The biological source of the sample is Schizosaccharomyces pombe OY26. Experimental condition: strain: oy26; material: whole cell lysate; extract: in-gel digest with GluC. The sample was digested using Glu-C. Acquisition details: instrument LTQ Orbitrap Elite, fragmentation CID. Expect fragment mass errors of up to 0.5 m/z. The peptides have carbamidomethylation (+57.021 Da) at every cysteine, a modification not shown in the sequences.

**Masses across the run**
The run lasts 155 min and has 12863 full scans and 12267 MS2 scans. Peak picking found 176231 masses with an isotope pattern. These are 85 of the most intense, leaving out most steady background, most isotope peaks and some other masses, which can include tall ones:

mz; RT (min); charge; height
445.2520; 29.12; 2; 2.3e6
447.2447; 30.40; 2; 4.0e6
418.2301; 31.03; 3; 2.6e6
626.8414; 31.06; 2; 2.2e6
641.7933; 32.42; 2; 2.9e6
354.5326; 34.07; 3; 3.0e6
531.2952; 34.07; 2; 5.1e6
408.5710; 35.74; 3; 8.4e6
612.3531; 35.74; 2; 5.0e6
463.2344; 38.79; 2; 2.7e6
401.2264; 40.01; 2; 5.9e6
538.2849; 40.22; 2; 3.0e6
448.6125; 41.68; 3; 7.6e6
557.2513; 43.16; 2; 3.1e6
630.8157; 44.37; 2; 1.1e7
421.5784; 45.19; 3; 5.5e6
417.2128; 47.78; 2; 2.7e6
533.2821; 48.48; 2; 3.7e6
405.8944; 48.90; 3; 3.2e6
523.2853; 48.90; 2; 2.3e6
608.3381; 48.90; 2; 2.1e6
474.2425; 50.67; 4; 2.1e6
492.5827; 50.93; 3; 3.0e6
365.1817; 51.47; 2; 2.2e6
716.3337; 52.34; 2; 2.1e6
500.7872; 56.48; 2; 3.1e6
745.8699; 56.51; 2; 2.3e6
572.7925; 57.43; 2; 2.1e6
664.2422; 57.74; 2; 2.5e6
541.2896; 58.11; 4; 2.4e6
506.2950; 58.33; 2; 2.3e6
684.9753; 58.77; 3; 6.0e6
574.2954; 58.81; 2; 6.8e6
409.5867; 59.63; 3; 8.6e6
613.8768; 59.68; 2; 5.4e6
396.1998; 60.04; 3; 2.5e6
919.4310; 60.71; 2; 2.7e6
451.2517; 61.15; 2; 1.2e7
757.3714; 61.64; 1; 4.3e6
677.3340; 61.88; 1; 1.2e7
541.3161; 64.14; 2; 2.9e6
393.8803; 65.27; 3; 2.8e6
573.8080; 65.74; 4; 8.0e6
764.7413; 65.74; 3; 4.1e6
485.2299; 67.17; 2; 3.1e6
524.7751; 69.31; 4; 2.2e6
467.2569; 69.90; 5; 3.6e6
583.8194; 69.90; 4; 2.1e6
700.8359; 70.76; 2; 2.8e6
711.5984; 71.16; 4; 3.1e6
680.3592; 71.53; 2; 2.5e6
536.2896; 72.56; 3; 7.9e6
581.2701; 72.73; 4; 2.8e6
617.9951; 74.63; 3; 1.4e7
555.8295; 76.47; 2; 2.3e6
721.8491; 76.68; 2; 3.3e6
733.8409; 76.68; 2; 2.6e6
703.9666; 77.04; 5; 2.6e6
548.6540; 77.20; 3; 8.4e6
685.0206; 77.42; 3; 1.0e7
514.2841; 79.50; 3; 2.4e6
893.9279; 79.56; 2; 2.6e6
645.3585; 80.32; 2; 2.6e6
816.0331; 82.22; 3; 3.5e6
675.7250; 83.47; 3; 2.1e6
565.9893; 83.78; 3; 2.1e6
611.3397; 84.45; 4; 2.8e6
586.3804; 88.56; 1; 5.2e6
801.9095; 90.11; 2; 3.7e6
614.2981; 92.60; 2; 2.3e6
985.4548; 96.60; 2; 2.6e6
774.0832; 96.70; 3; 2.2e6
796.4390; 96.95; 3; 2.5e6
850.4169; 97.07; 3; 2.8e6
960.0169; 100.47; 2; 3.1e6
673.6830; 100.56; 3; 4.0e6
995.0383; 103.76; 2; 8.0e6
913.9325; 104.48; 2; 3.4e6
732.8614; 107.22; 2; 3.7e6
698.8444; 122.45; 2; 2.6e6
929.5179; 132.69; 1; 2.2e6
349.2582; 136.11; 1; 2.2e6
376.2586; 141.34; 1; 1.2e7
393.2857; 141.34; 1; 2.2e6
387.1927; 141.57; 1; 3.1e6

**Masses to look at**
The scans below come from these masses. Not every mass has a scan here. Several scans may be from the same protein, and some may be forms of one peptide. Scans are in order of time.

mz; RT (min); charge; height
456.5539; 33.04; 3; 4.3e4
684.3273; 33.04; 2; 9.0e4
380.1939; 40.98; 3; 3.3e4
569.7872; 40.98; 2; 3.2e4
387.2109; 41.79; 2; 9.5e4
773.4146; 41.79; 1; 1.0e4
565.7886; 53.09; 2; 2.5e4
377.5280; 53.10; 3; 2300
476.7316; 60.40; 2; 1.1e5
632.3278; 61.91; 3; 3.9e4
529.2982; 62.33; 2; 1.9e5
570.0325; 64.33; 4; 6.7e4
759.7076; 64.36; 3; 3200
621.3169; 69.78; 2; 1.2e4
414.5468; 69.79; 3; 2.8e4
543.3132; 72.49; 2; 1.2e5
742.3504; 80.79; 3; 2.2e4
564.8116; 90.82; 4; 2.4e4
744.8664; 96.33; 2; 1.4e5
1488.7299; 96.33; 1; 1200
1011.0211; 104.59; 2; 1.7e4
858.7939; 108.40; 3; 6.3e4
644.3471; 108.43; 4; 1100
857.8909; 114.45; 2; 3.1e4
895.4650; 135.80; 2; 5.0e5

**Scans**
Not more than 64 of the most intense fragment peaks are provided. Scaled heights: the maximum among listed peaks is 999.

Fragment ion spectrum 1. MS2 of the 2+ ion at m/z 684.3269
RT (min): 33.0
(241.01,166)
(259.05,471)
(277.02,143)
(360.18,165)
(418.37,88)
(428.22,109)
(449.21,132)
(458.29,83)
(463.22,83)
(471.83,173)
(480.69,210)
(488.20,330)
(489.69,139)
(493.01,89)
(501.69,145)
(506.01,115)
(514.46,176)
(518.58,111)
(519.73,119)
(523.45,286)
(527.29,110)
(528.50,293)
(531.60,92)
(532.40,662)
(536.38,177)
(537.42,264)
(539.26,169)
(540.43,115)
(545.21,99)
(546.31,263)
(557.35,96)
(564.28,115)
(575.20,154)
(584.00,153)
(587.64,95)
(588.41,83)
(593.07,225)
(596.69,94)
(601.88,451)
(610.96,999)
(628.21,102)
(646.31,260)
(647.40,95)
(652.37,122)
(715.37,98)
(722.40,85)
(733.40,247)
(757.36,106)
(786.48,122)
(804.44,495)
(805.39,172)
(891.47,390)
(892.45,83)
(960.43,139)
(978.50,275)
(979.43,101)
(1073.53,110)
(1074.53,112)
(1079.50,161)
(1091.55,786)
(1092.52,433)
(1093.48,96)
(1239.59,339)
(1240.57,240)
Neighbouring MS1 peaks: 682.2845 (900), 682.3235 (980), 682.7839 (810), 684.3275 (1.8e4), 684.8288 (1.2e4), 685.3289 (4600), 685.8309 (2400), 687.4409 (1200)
Peak labels:
- 277.02: y2
- 360.18: b3
- 488.20: b4
- 546.31: y5-H2O or b11(2+)
- 557.35: b5-H2O
- 564.28: y5
- 575.20: b5
- 610.96: b12(2+)
- 646.31: b6
- 647.40: b6+i
- 715.37: b7-H2O
- 722.40: y7
- 733.40: b7
- 786.48: b8-H2O
- 804.44: b8
- 805.39: b8+i
- 891.47: b9
- 892.45: b9+i
- 960.43: b10-H2O
- 978.50: b10
- 979.43: b10+i
- 1073.53: b11-H2O
- 1074.53: b11-NH3
- 1079.50: y11
- 1091.55: b11
- 1092.52: b11+i
- 1239.59: y12
- 1240.57: y12+i
Match: KCAKSASASSIEE, 0.99
Protein: Multifunctional protein ura1 (ura1, Q09794)

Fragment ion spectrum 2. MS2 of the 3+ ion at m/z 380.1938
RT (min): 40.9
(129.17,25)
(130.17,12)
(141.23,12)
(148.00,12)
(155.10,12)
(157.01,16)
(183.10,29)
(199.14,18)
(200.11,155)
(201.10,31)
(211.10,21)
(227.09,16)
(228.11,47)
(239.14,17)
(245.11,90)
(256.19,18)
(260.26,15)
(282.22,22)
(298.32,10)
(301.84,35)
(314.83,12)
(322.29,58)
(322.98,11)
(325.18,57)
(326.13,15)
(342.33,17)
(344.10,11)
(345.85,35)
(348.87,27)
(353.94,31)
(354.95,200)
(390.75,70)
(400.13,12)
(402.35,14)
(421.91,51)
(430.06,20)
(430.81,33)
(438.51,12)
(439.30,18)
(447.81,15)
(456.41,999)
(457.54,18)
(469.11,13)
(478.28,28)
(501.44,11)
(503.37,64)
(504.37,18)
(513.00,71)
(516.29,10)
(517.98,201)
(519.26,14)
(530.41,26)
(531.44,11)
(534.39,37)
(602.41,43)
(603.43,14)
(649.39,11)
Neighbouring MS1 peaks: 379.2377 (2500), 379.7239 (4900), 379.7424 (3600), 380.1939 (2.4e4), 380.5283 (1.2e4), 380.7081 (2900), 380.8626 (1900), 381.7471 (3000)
Peak labels:
- 200.11: a2
- 211.10: b2-NH3
- 228.11: b2
- 245.11: y2
- 390.75: y7(2+)
- 456.41: y8(2+)
- 513.00: y9(2+)
Match: NIMQAAKHPE, 0.98
Protein: Probable mitochondrial pyruvate carrier 1 (mpc1, O74847)

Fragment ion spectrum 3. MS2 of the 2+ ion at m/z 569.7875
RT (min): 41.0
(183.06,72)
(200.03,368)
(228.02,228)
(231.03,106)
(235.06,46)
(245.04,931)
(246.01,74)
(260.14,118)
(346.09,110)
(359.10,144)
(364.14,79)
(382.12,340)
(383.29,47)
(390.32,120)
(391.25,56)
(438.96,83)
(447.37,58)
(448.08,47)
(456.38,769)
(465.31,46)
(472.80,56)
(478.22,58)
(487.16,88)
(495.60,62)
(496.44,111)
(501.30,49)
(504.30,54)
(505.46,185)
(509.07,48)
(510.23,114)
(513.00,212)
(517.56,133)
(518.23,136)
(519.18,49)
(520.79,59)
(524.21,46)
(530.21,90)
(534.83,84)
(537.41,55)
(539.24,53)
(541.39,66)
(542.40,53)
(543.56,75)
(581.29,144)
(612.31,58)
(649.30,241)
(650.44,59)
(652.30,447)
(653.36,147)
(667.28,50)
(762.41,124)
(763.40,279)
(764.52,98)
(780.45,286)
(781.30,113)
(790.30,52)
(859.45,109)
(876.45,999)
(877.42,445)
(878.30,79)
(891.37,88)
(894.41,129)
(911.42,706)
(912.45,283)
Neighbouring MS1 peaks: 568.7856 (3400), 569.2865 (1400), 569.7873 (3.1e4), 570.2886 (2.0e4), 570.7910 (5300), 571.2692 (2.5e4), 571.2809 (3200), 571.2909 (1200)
The same neutral mass as scan 2, at another charge and at about the same time. Shared peaks include that scan's b2, y2, y8(2+) and y9(2+).
Peak labels:
- 200.03: a2
- 228.02: b2
- 245.04: y2
- 359.10: b3
- 364.14: y3-H2O
- 382.12: y3
- 383.29: y3+i
- 456.38: y8(2+)
- 487.16: b4
- 496.44: b9(2+)
- 510.23: y4
- 513.00: y9(2+)
- 530.21: a5
- 581.29: y5
- 612.31: b6-NH3
- 652.30: y6
- 653.36: y6+i
- 780.45: y7
- 781.30: y7+i
- 876.45: b8-H2O
- 877.42: b8-H2O+i
- 894.41: b8
- 911.42: y8
- 912.45: y8+i
Match: NIMQAAKHPE, 0.99
Protein: Probable mitochondrial pyruvate carrier 1 (mpc1, O74847)

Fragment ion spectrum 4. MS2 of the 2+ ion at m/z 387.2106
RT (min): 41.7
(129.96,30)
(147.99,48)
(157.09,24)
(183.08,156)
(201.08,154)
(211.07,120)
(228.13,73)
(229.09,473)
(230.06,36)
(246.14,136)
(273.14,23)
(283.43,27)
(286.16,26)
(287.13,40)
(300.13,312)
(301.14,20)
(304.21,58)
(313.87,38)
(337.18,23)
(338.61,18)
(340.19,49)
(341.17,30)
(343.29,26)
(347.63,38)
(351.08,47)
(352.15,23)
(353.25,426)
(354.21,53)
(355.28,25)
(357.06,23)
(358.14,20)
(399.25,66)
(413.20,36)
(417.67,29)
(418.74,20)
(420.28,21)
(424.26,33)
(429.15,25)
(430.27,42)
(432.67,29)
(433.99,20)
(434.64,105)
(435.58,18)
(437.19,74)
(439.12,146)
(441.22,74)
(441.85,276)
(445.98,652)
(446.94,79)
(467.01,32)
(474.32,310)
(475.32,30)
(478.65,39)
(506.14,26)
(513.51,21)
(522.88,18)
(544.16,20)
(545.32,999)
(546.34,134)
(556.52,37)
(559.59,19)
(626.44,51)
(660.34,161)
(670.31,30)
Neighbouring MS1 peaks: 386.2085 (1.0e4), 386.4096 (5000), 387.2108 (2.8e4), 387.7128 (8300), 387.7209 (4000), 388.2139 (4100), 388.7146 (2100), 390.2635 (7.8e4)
Peak labels:
- 147.99: y1
- 201.08: a2
- 211.07: b2-H2O
- 229.09: b2
- 286.16: y2-H2O
- 287.13: y2-NH3
- 300.13: b3
- 304.21: y2
- 399.25: b4
- 474.32: y4
- 475.32: y4+i
- 545.32: y5
- 546.34: y5+i
- 626.44: b6
- 660.34: y6
Match: LDAVARE, 0.99
Protein: Multifunctional protein ura1 (ura1, Q09794)

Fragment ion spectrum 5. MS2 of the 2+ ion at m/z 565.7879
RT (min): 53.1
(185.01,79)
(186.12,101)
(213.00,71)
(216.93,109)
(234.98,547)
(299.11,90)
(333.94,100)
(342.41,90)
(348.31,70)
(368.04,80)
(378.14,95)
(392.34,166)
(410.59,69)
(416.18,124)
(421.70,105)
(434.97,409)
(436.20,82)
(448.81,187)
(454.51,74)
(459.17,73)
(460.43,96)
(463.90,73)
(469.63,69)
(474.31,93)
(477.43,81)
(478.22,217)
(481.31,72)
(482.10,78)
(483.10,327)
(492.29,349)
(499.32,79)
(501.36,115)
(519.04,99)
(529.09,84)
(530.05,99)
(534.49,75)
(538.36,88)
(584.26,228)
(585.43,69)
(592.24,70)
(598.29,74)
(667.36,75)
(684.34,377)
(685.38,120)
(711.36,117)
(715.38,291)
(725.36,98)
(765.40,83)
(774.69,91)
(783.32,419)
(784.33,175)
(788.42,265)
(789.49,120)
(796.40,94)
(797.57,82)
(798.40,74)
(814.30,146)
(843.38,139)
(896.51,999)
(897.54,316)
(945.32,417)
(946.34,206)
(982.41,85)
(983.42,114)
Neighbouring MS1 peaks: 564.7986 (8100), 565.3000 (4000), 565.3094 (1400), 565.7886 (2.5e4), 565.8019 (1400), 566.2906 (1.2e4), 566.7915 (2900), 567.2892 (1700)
Peak labels:
- 186.12: b2
- 216.93: y2-H2O
- 234.98: y2
- 299.11: b3-H2O
- 348.31: y3
- 392.34: b7(2+)
- 416.18: b4
- 492.29: b9(2+)
- 584.26: y5
- 585.43: y5+i
- 667.36: b6-NH3
- 684.34: b6
- 685.38: b6+i
- 715.38: y6
- 765.40: b7-H2O
- 783.32: b7
- 784.33: b7+i
- 796.40: y7-H2O
- 814.30: y7
- 896.51: b8
- 897.54: b8+i
- 945.32: y8
- 946.34: y8+i
- 983.42: b9
Match: GKMVMHVISE, 0.99
Protein: Multifunctional protein ura1 (ura1, Q09794)

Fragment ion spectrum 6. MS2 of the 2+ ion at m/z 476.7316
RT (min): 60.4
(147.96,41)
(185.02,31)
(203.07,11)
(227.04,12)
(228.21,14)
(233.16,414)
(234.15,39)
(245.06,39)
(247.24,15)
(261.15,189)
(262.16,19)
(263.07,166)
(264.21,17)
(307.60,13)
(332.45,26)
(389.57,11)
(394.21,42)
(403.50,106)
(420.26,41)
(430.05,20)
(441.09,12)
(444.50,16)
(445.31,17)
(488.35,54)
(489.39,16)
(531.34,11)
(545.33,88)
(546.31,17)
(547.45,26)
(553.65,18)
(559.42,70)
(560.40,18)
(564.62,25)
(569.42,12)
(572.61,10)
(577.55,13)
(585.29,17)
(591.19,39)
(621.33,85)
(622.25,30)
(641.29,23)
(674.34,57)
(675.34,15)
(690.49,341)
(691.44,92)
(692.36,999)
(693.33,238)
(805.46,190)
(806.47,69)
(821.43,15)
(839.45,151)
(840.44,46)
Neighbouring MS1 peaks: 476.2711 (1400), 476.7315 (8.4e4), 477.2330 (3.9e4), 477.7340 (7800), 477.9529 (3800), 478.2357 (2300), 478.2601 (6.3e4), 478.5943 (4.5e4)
Peak labels:
- 147.96: y1
- 233.16: a2
- 245.06: y2-H2O
- 261.15: b2
- 263.07: y2
- 394.21: y3
- 403.50: b7(2+)
- 420.26: y7(2+)
- 488.35: b4
- 489.39: b4+i
- 559.42: b5
- 560.40: b5+i
- 621.33: y5
- 622.25: y5+i
- 674.34: y6-H2O
- 690.49: b6
- 691.44: b6+i
- 692.36: y6
- 693.33: y6+i
- 805.46: b7
- 806.47: b7+i
- 839.45: y7
- 840.44: y7+i
Match: LFARAMDE, 0.99
Protein: Multifunctional protein ura1 (ura1, Q09794)

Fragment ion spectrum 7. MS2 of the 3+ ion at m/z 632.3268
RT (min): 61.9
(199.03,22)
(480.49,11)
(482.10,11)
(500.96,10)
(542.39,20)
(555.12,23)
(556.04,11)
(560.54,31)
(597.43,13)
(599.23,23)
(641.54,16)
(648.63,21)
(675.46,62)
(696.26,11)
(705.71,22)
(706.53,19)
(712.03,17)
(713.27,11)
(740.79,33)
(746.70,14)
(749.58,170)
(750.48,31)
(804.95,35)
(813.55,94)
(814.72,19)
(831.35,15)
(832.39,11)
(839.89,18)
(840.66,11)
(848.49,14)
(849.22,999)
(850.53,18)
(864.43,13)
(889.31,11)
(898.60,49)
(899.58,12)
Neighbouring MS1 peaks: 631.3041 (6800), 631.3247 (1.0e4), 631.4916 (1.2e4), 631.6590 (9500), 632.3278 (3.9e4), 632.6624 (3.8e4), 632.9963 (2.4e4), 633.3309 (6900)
Peak labels:
- 199.03: b2
- 648.63: y10(2+)
- 705.71: y11(2+)
- 749.58: y12(2+)
- 813.55: y13(2+)
- 849.22: y14(2+)
- 898.60: y15(2+)
Match: VVAQSDVLYCTRVQKE, 0.99
Protein: Multifunctional protein ura1 (ura1, Q09794)

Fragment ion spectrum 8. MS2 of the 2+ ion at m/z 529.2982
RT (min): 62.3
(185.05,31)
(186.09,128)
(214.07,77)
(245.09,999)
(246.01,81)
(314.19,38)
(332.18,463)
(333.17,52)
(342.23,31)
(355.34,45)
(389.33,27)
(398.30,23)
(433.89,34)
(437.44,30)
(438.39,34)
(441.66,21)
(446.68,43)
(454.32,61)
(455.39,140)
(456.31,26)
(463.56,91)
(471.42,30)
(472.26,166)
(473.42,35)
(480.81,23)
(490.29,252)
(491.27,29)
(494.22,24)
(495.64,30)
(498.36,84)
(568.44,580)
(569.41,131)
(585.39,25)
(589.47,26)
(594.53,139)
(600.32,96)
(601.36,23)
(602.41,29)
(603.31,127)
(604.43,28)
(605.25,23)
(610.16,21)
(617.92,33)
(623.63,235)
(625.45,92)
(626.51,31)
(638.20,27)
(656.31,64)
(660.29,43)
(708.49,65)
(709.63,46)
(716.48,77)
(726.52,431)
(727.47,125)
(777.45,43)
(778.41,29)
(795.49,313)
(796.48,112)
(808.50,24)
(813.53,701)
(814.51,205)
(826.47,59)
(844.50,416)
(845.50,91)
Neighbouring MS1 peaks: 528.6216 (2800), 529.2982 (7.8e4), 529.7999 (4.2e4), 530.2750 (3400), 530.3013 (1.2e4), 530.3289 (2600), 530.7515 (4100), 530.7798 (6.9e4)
Peak labels:
- 186.09: a2
- 214.07: b2
- 245.09: y2
- 332.18: y3
- 342.23: b3
- 438.39: b4-NH3
- 455.39: b4
- 456.31: b4+i
- 472.26: y5-H2O or y9(2+)
- 490.29: y5
- 491.27: y5+i
- 568.44: b5
- 569.41: b5+i
- 585.39: y6-H2O
- 603.31: y6
- 604.43: y6+i
- 625.45: b6
- 626.51: b6+i
- 708.49: b7-H2O
- 716.48: y7
- 726.52: b7
- 727.47: b7+i
- 795.49: b8-H2O
- 813.53: b8
- 814.51: b8+i
- 826.47: y8-H2O
- 844.50: y8
- 845.50: y8+i
Match: NVKILGTSPE, 0.99
Protein: Multifunctional protein ura1 (ura1, Q09794)

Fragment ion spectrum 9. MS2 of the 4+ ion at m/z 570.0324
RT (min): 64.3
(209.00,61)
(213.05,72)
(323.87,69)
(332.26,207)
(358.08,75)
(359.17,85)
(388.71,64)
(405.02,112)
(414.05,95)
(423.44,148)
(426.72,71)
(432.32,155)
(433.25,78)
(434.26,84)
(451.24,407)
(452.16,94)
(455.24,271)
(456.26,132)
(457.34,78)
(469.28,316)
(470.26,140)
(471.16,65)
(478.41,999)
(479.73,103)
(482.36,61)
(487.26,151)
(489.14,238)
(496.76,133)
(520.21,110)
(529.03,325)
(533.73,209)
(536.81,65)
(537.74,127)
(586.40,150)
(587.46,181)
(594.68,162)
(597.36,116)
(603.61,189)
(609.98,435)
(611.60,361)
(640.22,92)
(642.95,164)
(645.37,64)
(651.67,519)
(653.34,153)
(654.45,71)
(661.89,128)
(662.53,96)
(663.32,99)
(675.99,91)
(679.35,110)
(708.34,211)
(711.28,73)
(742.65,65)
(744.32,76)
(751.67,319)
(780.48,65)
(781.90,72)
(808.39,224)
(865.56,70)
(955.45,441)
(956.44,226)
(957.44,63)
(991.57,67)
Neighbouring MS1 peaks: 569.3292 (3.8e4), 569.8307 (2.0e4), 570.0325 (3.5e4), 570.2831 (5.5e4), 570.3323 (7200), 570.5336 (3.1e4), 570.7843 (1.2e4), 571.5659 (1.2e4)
Peak labels:
- 332.26: b6(2+)
- 388.71: b7(2+)
- 432.32: b8(2+)
- 434.26: b4-NH3
- 451.24: b4
- 452.16: b4+i
- 469.28: y4
- 478.41: y8(2+)
- 529.03: y9(2+)
- 536.81: b10-H2O(2+)
- 594.68: y10(2+)
- 597.36: y5
- 609.98: y16(3+)
- 611.60: b11(2+)
- 645.37: b6-H2O
- 651.67: y11(2+)
- 661.89: b12(2+)
- 663.32: b6
- 708.34: y12(2+)
- 744.32: y6
- 751.67: y13(2+)
- 808.39: y14(2+)
- 865.56: y15(2+)
- 955.45: y8
- 956.44: y8+i
Match: NKAHPDISLNMTPNFKPSHE, 0.99
Protein: Multifunctional protein ura1 (ura1, Q09794)

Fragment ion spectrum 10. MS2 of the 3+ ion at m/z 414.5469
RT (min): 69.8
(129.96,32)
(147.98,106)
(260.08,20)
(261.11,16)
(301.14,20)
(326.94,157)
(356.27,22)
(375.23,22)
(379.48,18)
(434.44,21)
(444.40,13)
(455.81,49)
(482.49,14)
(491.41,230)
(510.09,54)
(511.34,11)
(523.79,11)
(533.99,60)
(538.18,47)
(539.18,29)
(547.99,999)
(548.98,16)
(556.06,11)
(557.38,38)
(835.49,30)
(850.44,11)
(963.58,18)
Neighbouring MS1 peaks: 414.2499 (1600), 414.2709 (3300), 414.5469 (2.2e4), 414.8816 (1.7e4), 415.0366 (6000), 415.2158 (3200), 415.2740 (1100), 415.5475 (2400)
Peak labels:
- 129.96: y1-H2O
- 147.98: y1
- 260.08: b2
- 375.23: b3
- 434.44: y7(2+)
- 455.81: b7(2+)
- 491.41: b8(2+)
- 538.18: b4
- 547.99: b9(2+)
Match: MKDYKLMALE, 0.99
Protein: Multifunctional protein ura1 (ura1, Q09794)

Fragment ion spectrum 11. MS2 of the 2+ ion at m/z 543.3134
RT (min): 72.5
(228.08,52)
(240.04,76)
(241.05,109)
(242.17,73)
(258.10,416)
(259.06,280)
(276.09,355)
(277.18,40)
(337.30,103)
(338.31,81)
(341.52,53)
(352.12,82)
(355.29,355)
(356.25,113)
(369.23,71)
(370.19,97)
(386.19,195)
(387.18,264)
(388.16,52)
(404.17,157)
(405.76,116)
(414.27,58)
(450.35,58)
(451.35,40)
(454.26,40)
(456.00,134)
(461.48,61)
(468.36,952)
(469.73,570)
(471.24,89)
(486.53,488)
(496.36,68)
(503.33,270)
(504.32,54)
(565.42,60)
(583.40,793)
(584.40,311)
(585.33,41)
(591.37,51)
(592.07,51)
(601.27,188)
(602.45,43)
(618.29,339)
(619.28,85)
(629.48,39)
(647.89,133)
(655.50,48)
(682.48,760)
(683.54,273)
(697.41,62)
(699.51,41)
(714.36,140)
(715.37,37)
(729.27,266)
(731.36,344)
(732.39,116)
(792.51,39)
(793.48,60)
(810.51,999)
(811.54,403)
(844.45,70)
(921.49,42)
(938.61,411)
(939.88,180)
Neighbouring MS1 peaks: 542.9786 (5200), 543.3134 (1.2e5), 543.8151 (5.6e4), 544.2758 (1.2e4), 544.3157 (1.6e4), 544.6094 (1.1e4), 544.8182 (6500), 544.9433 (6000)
Peak labels:
- 242.17: b2
- 258.10: y2-H2O
- 276.09: y2
- 337.30: b3-H2O
- 355.29: b3
- 356.25: b3+i
- 386.19: y3-H2O
- 387.18: y3-NH3
- 388.16: y3-NH3+i
- 404.17: y3
- 405.76: b7(2+)
- 450.35: b4-H2O
- 468.36: b4
- 503.33: y4
- 504.32: y4+i
- 565.42: b5-H2O
- 583.40: b5
- 584.40: b5+i
- 601.27: y5-NH3
- 602.45: y5-NH3+i
- 618.29: y5
- 619.28: y5+i
- 682.48: b6
- 683.54: b6+i
- 714.36: y6-NH3
- 715.37: y6-NH3+i
- 731.36: y6
- 732.39: y6+i
- 792.51: b7-H2O
- 793.48: b7-NH3
- 810.51: b7
- 811.54: b7+i
- 844.45: y7
- 921.49: b8-NH3
- 938.61: b8
Match: KLILDVQQE, 0.99
Protein: Probable oxygen-dependent coproporphyrinogen-III oxidase (hem13, Q9UTE2)

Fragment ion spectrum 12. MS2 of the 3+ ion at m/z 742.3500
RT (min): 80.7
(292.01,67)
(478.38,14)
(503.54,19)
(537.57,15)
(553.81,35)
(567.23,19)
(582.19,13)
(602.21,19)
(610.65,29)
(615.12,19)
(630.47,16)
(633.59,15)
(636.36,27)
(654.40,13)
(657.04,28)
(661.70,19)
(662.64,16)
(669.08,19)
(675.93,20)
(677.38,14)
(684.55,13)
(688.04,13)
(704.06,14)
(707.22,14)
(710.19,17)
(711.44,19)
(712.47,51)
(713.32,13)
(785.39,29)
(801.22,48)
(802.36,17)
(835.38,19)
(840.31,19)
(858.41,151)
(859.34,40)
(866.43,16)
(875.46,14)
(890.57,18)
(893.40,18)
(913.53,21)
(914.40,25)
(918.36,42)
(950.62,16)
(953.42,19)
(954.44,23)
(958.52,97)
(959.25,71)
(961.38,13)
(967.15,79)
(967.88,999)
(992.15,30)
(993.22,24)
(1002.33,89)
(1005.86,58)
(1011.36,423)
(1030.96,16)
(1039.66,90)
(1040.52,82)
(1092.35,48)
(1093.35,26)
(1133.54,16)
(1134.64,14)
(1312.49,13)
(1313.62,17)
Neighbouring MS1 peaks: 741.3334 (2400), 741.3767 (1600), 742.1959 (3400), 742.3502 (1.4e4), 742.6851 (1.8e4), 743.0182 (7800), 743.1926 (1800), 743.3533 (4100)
Peak labels:
- 292.01: y3
- 610.65: b11(2+)
- 657.04: y13(2+)
- 785.39: b7
- 801.22: y8
- 802.36: y8+i
- 858.41: y9
- 859.34: y9+i
- 913.53: b8
- 918.36: b17(2+)
- 958.52: b18-H2O(2+)
- 967.88: b18(2+)
- 992.15: y19(2+)
- 1002.33: b19-H2O(2+) or b19-NH3(2+)
- 1011.36: b19(2+)
- 1039.66: b20(2+)
- 1092.35: y11
- 1093.35: y11+i
- 1133.54: b10
- 1134.64: b10+i
- 1312.49: y13
Match: LEDKSVLQGYSFGADHSVSGE, 0.99
Protein: Multifunctional protein ura1 (ura1, Q09794)

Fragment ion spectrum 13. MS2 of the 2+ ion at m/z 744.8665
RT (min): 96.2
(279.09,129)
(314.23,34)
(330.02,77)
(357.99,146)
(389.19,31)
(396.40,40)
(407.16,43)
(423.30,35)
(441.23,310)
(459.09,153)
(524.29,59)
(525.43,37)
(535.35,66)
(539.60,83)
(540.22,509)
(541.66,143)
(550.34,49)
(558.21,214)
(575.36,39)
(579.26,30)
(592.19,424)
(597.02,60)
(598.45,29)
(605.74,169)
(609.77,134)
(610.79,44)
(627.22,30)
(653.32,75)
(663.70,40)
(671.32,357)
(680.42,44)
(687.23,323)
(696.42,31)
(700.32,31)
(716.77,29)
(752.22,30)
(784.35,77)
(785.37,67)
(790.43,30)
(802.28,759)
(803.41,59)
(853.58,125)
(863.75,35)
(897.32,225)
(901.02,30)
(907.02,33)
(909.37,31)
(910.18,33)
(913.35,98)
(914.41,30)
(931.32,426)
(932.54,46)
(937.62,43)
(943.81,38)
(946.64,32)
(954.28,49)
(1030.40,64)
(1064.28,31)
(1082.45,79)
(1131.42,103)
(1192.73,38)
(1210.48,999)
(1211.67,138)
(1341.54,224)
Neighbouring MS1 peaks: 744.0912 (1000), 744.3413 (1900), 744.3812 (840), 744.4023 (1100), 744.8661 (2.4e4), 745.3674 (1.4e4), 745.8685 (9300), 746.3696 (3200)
Peak labels:
- 279.09: y2
- 330.02: a3
- 357.99: b3
- 407.16: y3
- 459.09: b4
- 540.22: b5-H2O
- 541.66: b10(2+)
- 558.21: b5
- 592.19: y5
- 605.74: b11(2+)
- 671.32: b12(2+) or y12-H2O(2+)
- 680.42: y12(2+)
- 687.23: b6
- 802.28: y7
- 803.41: y7+i
- 897.32: b8
- 913.35: y8-H2O
- 914.41: y8-H2O+i
- 931.32: y8
- 954.28: b9
- 1030.40: y9
- 1082.45: b10
- 1131.42: y10
- 1210.48: b11
- 1211.67: b11+i
- 1341.54: b12
Match: (ac)-SDITVEPIGKQME, 0.99
Protein: Probable oxygen-dependent coproporphyrinogen-III oxidase (hem13, Q9UTE2)

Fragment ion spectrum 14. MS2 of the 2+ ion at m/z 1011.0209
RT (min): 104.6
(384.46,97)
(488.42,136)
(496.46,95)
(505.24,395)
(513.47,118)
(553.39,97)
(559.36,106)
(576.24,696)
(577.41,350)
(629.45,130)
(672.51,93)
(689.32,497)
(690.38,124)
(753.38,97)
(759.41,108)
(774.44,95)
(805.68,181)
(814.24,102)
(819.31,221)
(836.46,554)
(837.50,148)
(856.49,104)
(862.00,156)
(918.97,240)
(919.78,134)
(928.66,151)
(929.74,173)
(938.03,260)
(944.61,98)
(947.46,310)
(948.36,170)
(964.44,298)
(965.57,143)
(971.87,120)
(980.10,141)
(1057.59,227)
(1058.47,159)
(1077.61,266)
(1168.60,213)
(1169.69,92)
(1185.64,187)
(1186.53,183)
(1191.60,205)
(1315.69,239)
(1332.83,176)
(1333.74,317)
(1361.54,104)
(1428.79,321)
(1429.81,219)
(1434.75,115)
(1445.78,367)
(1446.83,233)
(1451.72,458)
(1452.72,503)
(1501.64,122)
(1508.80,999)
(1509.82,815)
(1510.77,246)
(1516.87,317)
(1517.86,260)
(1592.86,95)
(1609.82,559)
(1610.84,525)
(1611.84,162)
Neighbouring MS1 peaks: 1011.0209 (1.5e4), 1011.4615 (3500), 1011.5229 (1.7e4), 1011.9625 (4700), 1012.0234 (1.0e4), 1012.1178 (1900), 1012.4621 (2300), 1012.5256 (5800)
Peak labels:
- 505.24: y4
- 513.47: b5
- 553.39: b6-NH3
- 576.24: y5
- 577.41: y5+i
- 689.32: y6
- 690.38: y6+i
- 805.68: y14(2+)
- 819.31: y7-NH3
- 836.46: y7
- 837.50: y7+i
- 862.00: y15(2+)
- 918.97: y16(2+)
- 944.61: b9
- 947.46: y8-NH3
- 948.36: y8-NH3+i
- 964.44: y8
- 965.57: y8+i
- 1057.59: b10
- 1058.47: b10+i
- 1077.61: y9
- 1168.60: b11-NH3
- 1169.69: b11-NH3+i
- 1185.64: b11
- 1191.60: y10
- 1315.69: b12-NH3
- 1332.83: b12
- 1428.79: b13-NH3
- 1429.81: b13-NH3+i
- 1434.75: y12-NH3
- 1445.78: b13
- 1446.83: b13+i
- 1451.72: y12
- 1452.72: y12+i
- 1508.80: y13
- 1509.82: y13+i
- 1516.87: b14
- 1517.86: b14+i
- 1609.82: y14
- 1610.84: y14+i
Match: ALNITGPYNIQFIAKDNE, 0.99
Protein: Multifunctional protein ura1 (ura1, Q09794)

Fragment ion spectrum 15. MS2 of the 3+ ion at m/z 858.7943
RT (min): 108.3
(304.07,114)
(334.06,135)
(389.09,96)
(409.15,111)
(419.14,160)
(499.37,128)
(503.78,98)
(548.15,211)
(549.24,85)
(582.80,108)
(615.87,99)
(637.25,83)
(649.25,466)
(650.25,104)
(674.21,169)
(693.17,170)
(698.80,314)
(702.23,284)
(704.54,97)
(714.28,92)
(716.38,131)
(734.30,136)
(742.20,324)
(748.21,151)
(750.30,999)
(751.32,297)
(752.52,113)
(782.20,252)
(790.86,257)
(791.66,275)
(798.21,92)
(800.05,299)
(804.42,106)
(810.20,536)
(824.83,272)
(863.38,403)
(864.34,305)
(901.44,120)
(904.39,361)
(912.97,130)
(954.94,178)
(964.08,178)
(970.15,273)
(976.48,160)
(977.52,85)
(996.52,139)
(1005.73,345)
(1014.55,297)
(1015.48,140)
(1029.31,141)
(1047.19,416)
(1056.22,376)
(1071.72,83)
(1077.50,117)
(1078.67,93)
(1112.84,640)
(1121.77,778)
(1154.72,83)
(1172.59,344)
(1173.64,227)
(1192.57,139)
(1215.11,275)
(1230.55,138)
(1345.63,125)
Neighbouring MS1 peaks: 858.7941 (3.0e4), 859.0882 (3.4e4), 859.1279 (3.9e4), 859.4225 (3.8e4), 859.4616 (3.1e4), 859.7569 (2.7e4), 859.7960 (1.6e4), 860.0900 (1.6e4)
Peak labels:
- 304.07: y2
- 419.14: y3
- 548.15: y4
- 549.24: y4+i
- 649.25: y5
- 650.25: y5+i
- 674.21: b6
- 750.30: y6
- 751.32: y6+i
- 800.05: b15(2+)
- 810.20: y22(3+) or b22(3+)
- 863.38: y7
- 901.44: b8
- 912.97: b17(2+)
- 976.48: y8
- 977.52: y8+i
- 996.52: b9-H2O
- 1014.55: b9
- 1015.48: b9+i
- 1029.31: y19(2+)
- 1071.72: b10
- 1077.50: y9
- 1172.59: b11
- 1173.64: b11+i
- 1192.57: y10
Match: FEQLGVKVLGTPIDTIITTEDRE, 0.99
Protein: Multifunctional protein ura1 (ura1, Q09794)

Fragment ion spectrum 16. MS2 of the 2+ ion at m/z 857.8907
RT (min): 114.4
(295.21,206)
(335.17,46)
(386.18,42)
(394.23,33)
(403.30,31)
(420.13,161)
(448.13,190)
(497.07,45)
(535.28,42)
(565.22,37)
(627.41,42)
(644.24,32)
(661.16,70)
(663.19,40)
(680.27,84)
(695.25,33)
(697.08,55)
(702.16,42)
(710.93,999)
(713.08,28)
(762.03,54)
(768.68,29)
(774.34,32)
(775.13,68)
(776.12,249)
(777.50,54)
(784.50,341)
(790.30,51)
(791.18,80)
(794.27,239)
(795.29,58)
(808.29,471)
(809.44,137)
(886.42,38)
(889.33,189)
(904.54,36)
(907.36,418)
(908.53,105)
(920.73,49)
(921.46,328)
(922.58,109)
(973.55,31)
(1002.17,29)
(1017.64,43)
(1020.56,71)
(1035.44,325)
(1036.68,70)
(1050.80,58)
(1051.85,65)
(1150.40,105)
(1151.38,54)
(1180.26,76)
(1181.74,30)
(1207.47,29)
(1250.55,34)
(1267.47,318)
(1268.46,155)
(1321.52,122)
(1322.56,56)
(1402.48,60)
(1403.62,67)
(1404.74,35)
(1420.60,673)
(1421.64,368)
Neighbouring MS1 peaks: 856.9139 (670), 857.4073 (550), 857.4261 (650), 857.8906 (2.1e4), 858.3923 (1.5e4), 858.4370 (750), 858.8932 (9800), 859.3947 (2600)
Peak labels:
- 295.21: y2
- 335.17: b4
- 394.23: y3
- 420.13: a5
- 448.13: b5
- 535.28: b6
- 565.22: y5
- 663.19: y6-NH3
- 680.27: y6
- 695.25: b7
- 790.30: y7-H2O
- 791.18: y7-NH3
- 794.27: b8
- 795.29: b8+i
- 808.29: y7
- 809.44: y7+i
- 889.33: b9-H2O
- 907.36: b9
- 908.53: b9+i
- 921.46: y8
- 922.58: y8+i
- 1020.56: y9
- 1035.44: b10
- 1150.40: b11
- 1151.38: b11+i
- 1207.47: b12
- 1250.55: y11-NH3
- 1267.47: y11
- 1268.46: y11+i
- 1321.52: b13
- 1322.56: b13+i
- 1403.62: b14-NH3
- 1404.74: b14-NH3+i
- 1420.60: b14
- 1421.64: b14+i
Match: GGYGISCVIQDGNVFE, 0.99
Protein: Probable oxygen-dependent coproporphyrinogen-III oxidase (hem13, Q9UTE2)

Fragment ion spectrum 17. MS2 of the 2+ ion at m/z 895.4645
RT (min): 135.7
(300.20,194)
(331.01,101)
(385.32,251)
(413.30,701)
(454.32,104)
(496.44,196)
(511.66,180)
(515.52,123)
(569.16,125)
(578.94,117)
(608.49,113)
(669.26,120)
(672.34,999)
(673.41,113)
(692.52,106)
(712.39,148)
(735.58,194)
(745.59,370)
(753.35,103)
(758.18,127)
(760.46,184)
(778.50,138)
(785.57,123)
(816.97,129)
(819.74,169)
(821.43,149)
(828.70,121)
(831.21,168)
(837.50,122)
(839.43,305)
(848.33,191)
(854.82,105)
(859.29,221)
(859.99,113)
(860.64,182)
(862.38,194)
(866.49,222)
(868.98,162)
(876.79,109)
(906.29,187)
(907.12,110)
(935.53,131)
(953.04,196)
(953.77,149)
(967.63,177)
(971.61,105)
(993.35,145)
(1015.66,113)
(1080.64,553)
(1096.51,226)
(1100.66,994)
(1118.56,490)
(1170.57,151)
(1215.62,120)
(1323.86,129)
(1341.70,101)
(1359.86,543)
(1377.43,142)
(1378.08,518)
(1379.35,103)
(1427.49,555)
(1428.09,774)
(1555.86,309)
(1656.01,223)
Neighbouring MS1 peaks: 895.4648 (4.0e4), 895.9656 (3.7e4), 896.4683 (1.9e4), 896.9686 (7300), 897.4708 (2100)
Peak labels:
- 300.20: b3
- 385.32: a4
- 413.30: b4
- 672.34: y6
- 673.41: y6+i
- 692.52: b7-H2O
- 866.49: b9-H2O
- 906.29: y8
- 907.12: y8+i
- 971.61: b10
- 993.35: y9
- 1080.64: y10
- 1100.66: b11-H2O
- 1118.56: b11
- 1215.62: b12
- 1378.08: y13
- 1428.09: b14
- 1555.86: b15
Match: (ac)-SGLLPSLSSSFPLVQSE, 0.99
Protein: Multifunctional protein ura1 (ura1, Q09794)

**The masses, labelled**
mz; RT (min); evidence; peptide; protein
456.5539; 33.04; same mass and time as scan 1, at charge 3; KCAKSASASSIEE; ura1
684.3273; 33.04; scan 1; KCAKSASASSIEE; ura1
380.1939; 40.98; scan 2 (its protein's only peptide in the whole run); NIMQAAKHPE; mpc1 (rests on one peptide)
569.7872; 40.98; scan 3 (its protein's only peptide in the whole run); NIMQAAKHPE; mpc1 (rests on one peptide)
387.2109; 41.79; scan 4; LDAVARE; ura1
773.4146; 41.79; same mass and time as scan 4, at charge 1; LDAVARE; ura1
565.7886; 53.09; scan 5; GKMVMHVISE; ura1
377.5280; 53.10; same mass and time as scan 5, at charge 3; GKMVMHVISE; ura1
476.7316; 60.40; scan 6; LFARAMDE; ura1
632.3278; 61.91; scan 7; VVAQSDVLYCTRVQKE; ura1
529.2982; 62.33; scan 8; NVKILGTSPE; ura1
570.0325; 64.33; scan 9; NKAHPDISLNMTPNFKPSHE; ura1
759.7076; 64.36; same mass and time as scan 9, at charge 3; NKAHPDISLNMTPNFKPSHE; ura1
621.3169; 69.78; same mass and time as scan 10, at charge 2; MKDYKLMALE; ura1
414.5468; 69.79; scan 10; MKDYKLMALE; ura1
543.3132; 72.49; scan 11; KLILDVQQE; hem13
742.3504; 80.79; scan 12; LEDKSVLQGYSFGADHSVSGE; ura1
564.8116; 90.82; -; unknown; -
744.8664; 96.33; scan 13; (ac)-SDITVEPIGKQME; hem13
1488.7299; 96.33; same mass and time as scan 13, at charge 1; (ac)-SDITVEPIGKQME; hem13
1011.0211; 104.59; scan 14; ALNITGPYNIQFIAKDNE; ura1
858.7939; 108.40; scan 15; FEQLGVKVLGTPIDTIITTEDRE; ura1
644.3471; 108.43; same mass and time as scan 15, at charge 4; FEQLGVKVLGTPIDTIITTEDRE; ura1
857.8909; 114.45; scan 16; GGYGISCVIQDGNVFE; hem13
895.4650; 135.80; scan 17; (ac)-SGLLPSLSSSFPLVQSE; ura1

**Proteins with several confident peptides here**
- Scans 1, 4, 5, 6, 7, 8, 9, 10, 12, 14, 15 and 17: 12 peptides of Multifunctional protein ura1 (ura1, Q09794). These scans cover residues 2-18, 53-83, 573-603, 607-619, 1112-1121, 1218-1234, 1273-1290, 1905-1924 and 2149-2164 of its 2244 residues.
- Scans 11, 13 and 16: 3 peptides of Probable oxygen-dependent coproporphyrinogen-III oxidase (hem13, Q9UTE2). These scans cover residues 2-23 and 46-61 of its 312 residues.